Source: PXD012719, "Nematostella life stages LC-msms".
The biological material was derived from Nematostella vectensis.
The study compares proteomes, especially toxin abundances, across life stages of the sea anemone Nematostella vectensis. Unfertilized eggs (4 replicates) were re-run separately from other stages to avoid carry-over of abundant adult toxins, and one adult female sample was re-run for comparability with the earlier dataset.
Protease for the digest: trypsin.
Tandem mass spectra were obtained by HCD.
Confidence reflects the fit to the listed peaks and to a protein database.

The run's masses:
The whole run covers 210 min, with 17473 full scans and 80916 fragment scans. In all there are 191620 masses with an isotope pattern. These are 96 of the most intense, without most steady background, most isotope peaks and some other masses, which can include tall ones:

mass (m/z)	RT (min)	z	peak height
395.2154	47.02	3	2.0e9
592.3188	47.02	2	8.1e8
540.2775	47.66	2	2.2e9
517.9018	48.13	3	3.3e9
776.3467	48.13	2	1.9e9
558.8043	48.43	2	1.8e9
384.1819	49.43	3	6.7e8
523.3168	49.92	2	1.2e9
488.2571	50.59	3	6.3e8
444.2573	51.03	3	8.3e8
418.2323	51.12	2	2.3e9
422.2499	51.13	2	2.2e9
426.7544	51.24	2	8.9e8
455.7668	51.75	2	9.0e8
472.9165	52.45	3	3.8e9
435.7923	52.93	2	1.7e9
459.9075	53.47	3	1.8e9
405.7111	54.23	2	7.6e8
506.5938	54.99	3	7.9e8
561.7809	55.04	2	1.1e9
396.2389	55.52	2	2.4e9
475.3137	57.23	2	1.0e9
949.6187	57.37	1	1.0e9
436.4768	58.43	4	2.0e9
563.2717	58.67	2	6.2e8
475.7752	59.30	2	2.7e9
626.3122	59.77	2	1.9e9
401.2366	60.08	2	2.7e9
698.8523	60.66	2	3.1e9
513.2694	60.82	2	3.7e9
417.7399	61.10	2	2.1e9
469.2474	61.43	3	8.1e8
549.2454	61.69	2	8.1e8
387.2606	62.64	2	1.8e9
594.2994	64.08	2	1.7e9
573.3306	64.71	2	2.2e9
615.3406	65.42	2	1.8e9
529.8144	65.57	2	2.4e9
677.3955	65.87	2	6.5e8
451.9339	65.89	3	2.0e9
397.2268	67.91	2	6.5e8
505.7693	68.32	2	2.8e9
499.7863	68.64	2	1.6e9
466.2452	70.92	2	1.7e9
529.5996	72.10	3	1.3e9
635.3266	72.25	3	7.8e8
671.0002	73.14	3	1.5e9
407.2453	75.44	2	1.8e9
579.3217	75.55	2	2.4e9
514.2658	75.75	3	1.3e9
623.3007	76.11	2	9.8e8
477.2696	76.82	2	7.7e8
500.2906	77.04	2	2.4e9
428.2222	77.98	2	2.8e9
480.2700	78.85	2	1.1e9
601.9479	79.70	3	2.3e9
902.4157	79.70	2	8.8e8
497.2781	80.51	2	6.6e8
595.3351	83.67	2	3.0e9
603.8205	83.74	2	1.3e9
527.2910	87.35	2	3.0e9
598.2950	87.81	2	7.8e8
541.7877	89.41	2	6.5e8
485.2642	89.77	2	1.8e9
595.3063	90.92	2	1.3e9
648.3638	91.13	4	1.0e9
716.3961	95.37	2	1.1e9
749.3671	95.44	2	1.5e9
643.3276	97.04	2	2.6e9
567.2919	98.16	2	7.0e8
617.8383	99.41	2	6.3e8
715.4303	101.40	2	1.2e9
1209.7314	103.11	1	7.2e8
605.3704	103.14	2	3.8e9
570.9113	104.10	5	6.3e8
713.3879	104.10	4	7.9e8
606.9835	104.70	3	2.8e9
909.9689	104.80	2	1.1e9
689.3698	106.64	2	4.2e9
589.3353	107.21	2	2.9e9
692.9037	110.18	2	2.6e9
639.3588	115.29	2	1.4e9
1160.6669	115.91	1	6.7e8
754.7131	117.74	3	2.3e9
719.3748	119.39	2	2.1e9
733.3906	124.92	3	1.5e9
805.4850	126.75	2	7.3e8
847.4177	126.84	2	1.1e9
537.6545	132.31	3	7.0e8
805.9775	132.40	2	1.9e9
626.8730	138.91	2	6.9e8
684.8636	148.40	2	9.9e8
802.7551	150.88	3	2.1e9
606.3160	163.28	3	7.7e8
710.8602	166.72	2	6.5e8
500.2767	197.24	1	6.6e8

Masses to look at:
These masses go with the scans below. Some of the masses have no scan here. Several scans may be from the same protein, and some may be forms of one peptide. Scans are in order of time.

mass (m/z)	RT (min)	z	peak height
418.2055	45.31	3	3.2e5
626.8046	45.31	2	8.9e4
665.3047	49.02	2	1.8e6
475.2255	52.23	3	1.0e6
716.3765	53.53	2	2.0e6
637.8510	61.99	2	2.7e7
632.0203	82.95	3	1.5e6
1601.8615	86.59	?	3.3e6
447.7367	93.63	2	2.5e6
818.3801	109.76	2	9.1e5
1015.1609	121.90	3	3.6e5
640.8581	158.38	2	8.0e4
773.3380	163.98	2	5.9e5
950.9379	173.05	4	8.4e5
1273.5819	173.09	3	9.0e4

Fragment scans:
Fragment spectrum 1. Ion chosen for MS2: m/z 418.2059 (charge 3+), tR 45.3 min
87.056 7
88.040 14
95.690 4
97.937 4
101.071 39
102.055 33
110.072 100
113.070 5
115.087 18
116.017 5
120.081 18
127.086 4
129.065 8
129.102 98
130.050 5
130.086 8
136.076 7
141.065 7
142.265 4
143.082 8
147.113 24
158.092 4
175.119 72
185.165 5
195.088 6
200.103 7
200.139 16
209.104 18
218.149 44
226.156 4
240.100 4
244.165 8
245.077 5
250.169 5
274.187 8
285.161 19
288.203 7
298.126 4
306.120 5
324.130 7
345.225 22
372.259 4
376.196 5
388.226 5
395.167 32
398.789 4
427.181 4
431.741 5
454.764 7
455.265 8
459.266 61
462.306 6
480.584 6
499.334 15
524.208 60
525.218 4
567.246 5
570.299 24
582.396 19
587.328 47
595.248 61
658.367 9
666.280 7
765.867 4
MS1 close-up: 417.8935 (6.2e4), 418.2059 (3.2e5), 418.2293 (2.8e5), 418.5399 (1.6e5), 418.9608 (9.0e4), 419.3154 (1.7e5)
Proposed sequence: HADAEAAQNAVR
Confidence: almost certain, 99%
From: Armadillo segment polarity protein (NEMVEDRAFT_v1g121800, A7SKL9)
Matched peaks: 87.056 = imm. N | 88.040 = imm. D | 101.071 = imm. Q | 102.055 = imm. E | 110.072 = imm. H | 115.087 = int. AA-CO | 143.082 = int. AA | 158.092 = y1-NH3 | 175.119 = y1 | 200.103 = int. AQ | 209.104 = b2 | 274.187 = y2 | 298.126 = b6++ | 306.120 = b3-H2O | 324.130 = b3 | 345.225 = y3 | 395.167 = b4 | 459.266 = y4 | 524.208 = b5 | 570.299 = y5-NH3 | 587.328 = y5 | 595.248 = b6 | 658.367 = y6 | 666.280 = b7

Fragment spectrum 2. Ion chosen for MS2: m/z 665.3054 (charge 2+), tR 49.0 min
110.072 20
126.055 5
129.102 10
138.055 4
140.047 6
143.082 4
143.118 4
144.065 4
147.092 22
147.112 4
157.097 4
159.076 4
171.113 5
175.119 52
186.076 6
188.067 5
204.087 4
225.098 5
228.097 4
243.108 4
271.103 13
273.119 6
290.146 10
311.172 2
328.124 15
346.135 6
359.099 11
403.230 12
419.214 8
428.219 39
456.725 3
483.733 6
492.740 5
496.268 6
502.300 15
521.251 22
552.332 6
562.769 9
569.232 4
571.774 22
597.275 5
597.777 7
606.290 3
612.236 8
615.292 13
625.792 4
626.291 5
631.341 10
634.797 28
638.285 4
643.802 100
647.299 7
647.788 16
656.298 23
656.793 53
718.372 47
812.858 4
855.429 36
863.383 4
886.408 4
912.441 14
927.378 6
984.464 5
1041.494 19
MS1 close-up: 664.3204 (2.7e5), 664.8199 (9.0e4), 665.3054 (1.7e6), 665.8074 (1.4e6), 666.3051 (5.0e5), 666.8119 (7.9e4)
Proposed sequence: (carb)-GSTGEHSEVIDR
Confidence: highly likely, 85%
From: Arginine kinase 1 (NEMVEDRAFT_v1g79604, A7RER2)
Matched peaks: 110.072 = imm. H | 159.076 = int. TG | 175.119 = y1 | 188.067 = b2 | 225.098 = int. HS | 271.103 = b3-H2O | 273.119 = y2-NH3 | 290.146 = y2 | 328.124 = b4-H2O | 346.135 = b4 | 403.230 = y3 | 419.214 = y7-H2O++ | 428.219 = y7++ | 483.733 = y8-H2O++ | 492.740 = y8++ | 502.300 = y4 | 521.251 = y9++ | 562.769 = y10-H2O++ | 571.774 = y10++ | 606.290 = y11-H2O++ | 612.236 = b6 | 615.292 = y11++ | 631.341 = y5 | 656.298 = prec-H2O++ | 656.793 = prec-NH3++ | 718.372 = y6 | 855.429 = y7 | 927.378 = b9 | 1041.494 = y9

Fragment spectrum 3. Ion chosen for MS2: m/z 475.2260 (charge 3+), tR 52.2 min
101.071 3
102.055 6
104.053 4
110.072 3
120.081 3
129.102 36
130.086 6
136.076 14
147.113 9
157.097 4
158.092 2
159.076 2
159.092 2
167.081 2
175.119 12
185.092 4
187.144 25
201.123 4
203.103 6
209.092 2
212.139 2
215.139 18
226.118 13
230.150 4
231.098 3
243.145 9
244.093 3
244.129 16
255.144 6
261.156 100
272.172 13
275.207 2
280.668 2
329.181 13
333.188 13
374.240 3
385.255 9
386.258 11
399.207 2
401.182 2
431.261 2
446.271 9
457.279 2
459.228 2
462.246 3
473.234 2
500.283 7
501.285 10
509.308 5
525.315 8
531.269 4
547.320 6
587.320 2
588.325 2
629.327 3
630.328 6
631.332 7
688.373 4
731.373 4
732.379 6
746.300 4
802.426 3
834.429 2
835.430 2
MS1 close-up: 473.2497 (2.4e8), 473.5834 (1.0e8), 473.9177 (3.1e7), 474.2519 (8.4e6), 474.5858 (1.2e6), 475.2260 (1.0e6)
Proposed sequence: ASAHTYDMTISAR
Confidence: highly likely, 90%
From: Endonuclease/exonuclease/phosphatase domain-containing protein (NEMVEDRAFT_v1g35381, A7RLW7)
Matched peaks: 104.053 = imm. M | 110.072 = imm. H | 136.076 = imm. Y | 158.092 = y1-NH3 | 159.076 = b2 | 175.119 = y1 | 333.188 = y3 | 446.271 = y4 | 547.320 = y5

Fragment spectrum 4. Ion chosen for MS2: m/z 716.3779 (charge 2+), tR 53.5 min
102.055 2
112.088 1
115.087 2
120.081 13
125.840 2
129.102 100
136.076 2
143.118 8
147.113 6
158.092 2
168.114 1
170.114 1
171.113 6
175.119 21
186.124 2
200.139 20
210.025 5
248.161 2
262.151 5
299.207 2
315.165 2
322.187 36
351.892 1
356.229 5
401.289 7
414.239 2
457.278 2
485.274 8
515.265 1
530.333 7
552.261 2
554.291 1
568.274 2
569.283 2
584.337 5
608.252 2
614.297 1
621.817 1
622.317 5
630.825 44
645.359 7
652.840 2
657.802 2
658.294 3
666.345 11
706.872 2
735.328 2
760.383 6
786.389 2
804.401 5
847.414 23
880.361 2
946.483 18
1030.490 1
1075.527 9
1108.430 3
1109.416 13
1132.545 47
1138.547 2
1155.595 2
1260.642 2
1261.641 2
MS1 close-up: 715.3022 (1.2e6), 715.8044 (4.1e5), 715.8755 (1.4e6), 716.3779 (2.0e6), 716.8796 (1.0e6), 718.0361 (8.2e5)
Proposed sequence: unidentified

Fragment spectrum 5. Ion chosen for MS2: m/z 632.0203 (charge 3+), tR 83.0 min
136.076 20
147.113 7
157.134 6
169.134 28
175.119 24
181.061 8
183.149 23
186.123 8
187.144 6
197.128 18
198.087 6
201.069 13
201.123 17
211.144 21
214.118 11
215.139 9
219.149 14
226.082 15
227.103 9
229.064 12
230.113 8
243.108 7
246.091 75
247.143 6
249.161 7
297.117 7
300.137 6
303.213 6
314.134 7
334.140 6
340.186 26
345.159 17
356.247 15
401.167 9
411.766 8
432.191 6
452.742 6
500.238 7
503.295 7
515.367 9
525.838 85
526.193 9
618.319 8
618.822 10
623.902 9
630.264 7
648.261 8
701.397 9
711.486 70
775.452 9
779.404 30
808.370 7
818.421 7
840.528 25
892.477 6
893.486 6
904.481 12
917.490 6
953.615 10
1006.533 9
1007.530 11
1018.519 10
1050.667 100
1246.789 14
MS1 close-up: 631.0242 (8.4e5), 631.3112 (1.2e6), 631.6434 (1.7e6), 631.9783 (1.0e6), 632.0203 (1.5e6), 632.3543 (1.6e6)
Proposed sequence: MNVSSEPVPLEPVVIKR
Confidence: almost certain, 99%
From: Ubiquitin fusion degradation protein 1 homolog (NEMVEDRAFT_v1g189007, A7SET4)
Matched peaks: 169.134 = int. PV-CO | 175.119 = y1 | 183.149 = int. PL-CO | 186.123 = int. NV-CO | 197.128 = int. PV | 211.144 = int. PL | 214.118 = int. NV | 227.103 = int. EP | 229.064 = b2-NH3 | 246.091 = b2 | 303.213 = y2 | 314.134 = int. SEP | 340.186 = int. PLE | 345.159 = b3 | 356.247 = y6++ | 401.167 = int. SSEP | 411.766 = y7-H2O++ | 432.191 = b4 | 515.367 = y4 | 525.838 = y9++ | 623.902 = y11++ | 648.261 = b6 | 711.486 = y6 | 775.452 = y14++ | 840.528 = y7 | 953.615 = y8 | 1050.667 = y9 | 1246.789 = y11

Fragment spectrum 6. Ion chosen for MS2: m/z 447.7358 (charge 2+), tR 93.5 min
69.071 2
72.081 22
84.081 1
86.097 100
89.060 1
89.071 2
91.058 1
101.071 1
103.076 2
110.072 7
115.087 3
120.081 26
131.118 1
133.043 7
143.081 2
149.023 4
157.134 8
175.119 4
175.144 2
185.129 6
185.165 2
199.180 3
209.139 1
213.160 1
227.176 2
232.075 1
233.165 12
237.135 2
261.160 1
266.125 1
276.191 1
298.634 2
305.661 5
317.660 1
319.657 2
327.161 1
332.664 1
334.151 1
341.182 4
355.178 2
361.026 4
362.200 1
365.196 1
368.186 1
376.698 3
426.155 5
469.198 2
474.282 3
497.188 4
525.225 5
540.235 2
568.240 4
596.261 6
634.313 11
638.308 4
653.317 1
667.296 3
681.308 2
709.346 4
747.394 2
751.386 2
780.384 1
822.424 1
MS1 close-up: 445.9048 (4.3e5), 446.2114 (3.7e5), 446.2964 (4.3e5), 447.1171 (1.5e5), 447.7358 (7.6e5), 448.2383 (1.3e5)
Proposed sequence: FIC(cam)NGKR
Confidence: less likely, 35%
From: Fucolectin tachylectin-4 pentraxin-1 domain-containing protein (NEMVEDRAFT_v1g239599, A7RNJ3), if the peptide is right
Matched peaks: 84.081 = imm. K-NH3 | 86.097 = imm. L/I | 120.081 = imm. F | 133.043 = imm. C(cam) | 175.119 = y1 | 233.165 = a2 | 261.160 = b2 | 317.660 = y5++ | 474.282 = y4 | 634.313 = y5 | 747.394 = y6

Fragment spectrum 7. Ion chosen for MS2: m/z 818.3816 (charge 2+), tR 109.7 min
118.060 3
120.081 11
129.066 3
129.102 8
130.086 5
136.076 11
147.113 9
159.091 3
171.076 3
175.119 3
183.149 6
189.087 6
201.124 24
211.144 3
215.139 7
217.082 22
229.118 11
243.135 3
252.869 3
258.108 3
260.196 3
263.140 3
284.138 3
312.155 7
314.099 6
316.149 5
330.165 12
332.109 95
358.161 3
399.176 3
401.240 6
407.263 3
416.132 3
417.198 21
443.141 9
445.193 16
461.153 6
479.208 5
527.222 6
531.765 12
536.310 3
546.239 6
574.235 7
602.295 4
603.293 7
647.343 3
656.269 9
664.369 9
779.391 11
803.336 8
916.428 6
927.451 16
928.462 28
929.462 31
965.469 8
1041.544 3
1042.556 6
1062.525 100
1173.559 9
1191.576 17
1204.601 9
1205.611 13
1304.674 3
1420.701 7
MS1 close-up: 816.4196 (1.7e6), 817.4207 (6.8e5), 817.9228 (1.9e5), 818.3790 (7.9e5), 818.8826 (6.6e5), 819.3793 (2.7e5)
Proposed sequence: TDDIEPWDQEFLK
Confidence: almost certain, 99%
From: S-phase kinase-associated protein 1 (NEMVEDRAFT_v1g164893, A7S0E4)
Matched peaks: 120.081 = imm. F | 129.102 = y1-H2O | 130.086 = y1-NH3 | 147.113 = y1 | 159.091 = imm. W | 189.087 = a2 | 201.124 = int. DI-CO | 215.139 = int. IE-CO | 217.082 = b2 | 229.118 = int. DI | 243.135 = int. IE | 258.108 = int. QE | 260.196 = y2 | 284.138 = int. PW | 314.099 = b3-H2O | 332.109 = b3 | 358.161 = int. DIE | 407.263 = y3 | 417.198 = a4 | 445.193 = b4 | 527.222 = int. PWDQ | 531.765 = y8++ | 536.310 = y4 | 546.239 = a5 | 574.235 = b5 | 647.343 = y5-NH3 | 656.269 = int. PWDQE | 664.369 = y5 | 779.391 = y6 | 803.336 = int. PWDQEF | 965.469 = y7 | 1062.525 = y8 | 1173.559 = y9-H2O | 1191.576 = y9

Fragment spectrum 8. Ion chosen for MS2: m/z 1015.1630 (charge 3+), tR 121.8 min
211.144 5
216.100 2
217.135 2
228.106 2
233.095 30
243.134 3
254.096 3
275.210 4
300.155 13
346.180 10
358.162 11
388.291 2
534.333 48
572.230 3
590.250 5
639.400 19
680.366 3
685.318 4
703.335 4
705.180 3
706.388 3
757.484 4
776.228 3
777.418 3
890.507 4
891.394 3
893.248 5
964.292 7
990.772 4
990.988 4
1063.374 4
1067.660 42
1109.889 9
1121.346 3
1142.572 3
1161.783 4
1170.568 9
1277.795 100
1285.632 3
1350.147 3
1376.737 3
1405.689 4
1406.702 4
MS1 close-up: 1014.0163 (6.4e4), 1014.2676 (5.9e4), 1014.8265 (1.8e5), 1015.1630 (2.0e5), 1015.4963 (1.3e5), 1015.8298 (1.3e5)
Proposed sequence: TMLEDLGMDEDDDDAVPLPNVNAAILKK selected as M+1
Confidence: highly likely, 90%
From: S-phase kinase-associated protein 1 (NEMVEDRAFT_v1g164893, A7S0E4)
Matched peaks: 211.144 = int. PL | 233.095 = b2 | 243.134 = int. LE | 275.210 = y2 | 346.180 = b3 | 358.162 = int. LED | 388.291 = y3 | 534.333 = y10++ | 590.250 = b5 | 639.400 = y12++ | 685.318 = b6-H2O | 703.335 = b6 | 757.484 = y7 | 891.394 = b8 | 1067.660 = y10 | 1170.568 = y22++ | 1277.795 = y12 | 1405.689 = y26++

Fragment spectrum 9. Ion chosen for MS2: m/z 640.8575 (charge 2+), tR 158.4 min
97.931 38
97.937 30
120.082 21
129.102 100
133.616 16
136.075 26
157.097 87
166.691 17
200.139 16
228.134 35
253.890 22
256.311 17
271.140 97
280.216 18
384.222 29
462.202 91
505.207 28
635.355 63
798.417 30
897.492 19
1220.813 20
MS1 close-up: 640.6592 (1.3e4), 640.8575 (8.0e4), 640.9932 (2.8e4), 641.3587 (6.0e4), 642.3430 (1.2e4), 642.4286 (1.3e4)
Proposed sequence: (carb)-LNIVYPMLFK
Confidence: highly likely, 85%
From: Ubiquitin fusion degradation protein 1 homolog (NEMVEDRAFT_v1g189007, A7SET4)
Matched peaks: 120.082 = imm. F | 129.102 = a1 | 136.075 = imm. Y | 157.097 = b1 | 200.139 = int. NI-CO | 228.134 = int. NI | 271.140 = b2 | 384.222 = b3 | 635.355 = y5 | 798.417 = y6 | 897.492 = y7

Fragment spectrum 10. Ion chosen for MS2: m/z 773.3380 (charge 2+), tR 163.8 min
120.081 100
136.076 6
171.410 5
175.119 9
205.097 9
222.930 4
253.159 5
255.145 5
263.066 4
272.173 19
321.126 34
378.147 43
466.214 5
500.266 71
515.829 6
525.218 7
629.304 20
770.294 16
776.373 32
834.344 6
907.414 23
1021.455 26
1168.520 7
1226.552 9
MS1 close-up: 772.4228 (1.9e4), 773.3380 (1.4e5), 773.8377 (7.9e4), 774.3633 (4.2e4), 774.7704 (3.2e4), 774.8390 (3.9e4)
Proposed sequence: (ac)-MFGFNMFEPMPR
Confidence: almost certain, 99%
From: Ubiquitin fusion degradation protein 1 homolog (NEMVEDRAFT_v1g189007, A7SET4)
Matched peaks: 120.081 = imm. F | 175.119 = y1 | 205.097 = int. FG | 255.145 = y2-NH3 | 272.173 = y2 | 321.126 = b2 | 378.147 = b3 | 500.266 = y4 | 525.218 = b4 | 629.304 = y5 | 770.294 = b6 | 776.373 = y6 | 907.414 = y7 | 1021.455 = y8 | 1168.520 = y9

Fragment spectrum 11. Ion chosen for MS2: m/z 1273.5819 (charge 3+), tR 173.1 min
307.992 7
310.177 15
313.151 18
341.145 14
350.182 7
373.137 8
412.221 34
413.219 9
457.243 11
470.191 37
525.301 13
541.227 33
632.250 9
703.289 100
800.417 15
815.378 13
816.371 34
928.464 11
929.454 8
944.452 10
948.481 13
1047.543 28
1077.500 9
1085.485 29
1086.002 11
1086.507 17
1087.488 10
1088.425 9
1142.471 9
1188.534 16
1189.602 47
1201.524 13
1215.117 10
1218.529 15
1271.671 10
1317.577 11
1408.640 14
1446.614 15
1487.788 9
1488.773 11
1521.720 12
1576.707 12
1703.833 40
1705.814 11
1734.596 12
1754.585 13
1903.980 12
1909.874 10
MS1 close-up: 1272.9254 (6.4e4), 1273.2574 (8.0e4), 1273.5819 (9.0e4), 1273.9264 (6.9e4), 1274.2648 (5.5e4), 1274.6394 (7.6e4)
Proposed sequence: IGFPEYQLVDDM(ox)IQC(cam)VNFLAEEEDKLPNEEASG selected as M+3
Confidence: more likely than not, 65%
Alternatives: IGFPEYQLVDDM(ox)IQC(cam)VN(deam)FLAEEEDKLPNEEASG selected as M+2 - less likely, 20%
A deamidated peptide is hard to tell from a heavier isotope of the unmodified one.
From: Arginine kinase 1 (NEMVEDRAFT_v1g79604, A7RER2)
Matched peaks for the leading candidate: 341.145 = int. PNE | 373.137 = int. NEE | 541.227 = int. PNEEA | 703.289 = y7 | 816.371 = y8 | 948.481 = b8 | 1047.543 = b9 | 1188.534 = y11 | 1317.577 = y12 | 1446.614 = y13

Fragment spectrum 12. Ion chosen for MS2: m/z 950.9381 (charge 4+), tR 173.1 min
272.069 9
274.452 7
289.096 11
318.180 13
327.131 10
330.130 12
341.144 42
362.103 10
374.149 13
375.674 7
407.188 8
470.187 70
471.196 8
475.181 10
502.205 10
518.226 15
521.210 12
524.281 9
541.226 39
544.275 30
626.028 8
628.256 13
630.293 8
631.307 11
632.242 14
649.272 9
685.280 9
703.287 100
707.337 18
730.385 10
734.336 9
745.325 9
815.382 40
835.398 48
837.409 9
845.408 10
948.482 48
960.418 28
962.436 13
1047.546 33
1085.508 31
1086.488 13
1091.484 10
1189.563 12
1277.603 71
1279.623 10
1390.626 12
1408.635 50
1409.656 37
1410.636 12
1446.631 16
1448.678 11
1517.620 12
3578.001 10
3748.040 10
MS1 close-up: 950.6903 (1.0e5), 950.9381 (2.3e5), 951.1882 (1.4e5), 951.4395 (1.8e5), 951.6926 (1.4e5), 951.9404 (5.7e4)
Proposed sequence: IGFPEYQLVDDMIQC(cam)VNFLAEEEDKLPNEEASG selected as M+1
Confidence: highly likely, 85%
From: Arginine kinase 1 (NEMVEDRAFT_v1g79604, A7RER2)
Matched peaks: 289.096 = int. QC(cam) | 318.180 = b3 | 330.130 = int. VDD | 341.144 = int. PNE | 362.103 = int. DDM | 374.149 = int. C(cam)VN | 470.187 = int. PNEE | 475.181 = int. DDMI | 502.205 = int. QC(cam)VN | 518.226 = int. PEYQ | 541.226 = int. PNEEA | 544.275 = b5 | 628.256 = int. PNEEAS | 631.307 = int. PEYQL | 685.280 = y7-H2O | 703.287 = y7 | 707.337 = b6 | 835.398 = b7 | 948.482 = b8 | 1047.546 = b9 | 1277.603 = b11 | 1390.626 = b12-H2O | 1408.635 = b12 | 1446.631 = y13

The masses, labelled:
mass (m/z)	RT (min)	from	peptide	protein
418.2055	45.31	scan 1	HADAEAAQNAVR	Armadillo segment polarity protein (A7SKL9)
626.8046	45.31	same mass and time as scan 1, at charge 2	HADAEAAQNAVR	Armadillo segment polarity protein (A7SKL9)
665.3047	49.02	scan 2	(carb)-GSTGEHSEVIDR	Arginine kinase 1 (A7RER2)
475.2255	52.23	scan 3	ASAHTYDMTISAR	Endonuclease/exonuclease/phosphatase domain-containing protein (A7RLW7)
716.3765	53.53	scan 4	unassigned	-
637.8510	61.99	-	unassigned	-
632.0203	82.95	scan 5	MNVSSEPVPLEPVVIKR	Ubiquitin fusion degradation protein 1 homolog (A7SET4)
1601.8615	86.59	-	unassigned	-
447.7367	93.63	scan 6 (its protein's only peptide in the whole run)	FIC(cam)NGKR (only a guess)	Fucolectin tachylectin-4 pentraxin-1 domain-containing protein (A7RNJ3), if the peptide is right (rests on one peptide)
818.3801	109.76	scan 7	TDDIEPWDQEFLK	S-phase kinase-associated protein 1 (A7S0E4)
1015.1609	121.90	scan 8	TMLEDLGMDEDDDDAVPLPNVNAAILKK selected as M+1	S-phase kinase-associated protein 1 (A7S0E4)
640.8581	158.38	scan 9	(carb)-LNIVYPMLFK	Ubiquitin fusion degradation protein 1 homolog (A7SET4)
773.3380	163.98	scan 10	(ac)-MFGFNMFEPMPR	Ubiquitin fusion degradation protein 1 homolog (A7SET4)
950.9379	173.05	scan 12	IGFPEYQLVDDMIQC(cam)VNFLAEEEDKLPNEEASG selected as M+1	Arginine kinase 1 (A7RER2)
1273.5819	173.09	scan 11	IGFPEYQLVDDM(ox)IQC(cam)VNFLAEEEDKLPNEEASG selected as M+3 (uncertain)	Arginine kinase 1 (A7RER2)

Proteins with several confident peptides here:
- Scans 2, 11 and 12: 2 peptides of Arginine kinase 1 (NEMVEDRAFT_v1g79604, A7RER2). These scans cover residues 344-355 and 364-396 of its 396 residues.
- Scans 5, 9 and 10: 3 peptides of Ubiquitin fusion degradation protein 1 homolog (NEMVEDRAFT_v1g189007, A7SET4). These scans cover residues 1-12, 53-62 and 237-253 of its 305 residues.
- Scans 7 and 8: 2 peptides of S-phase kinase-associated protein 1 (NEMVEDRAFT_v1g164893, A7S0E4). These scans cover residues 29-56 and 81-93 of its 162 residues.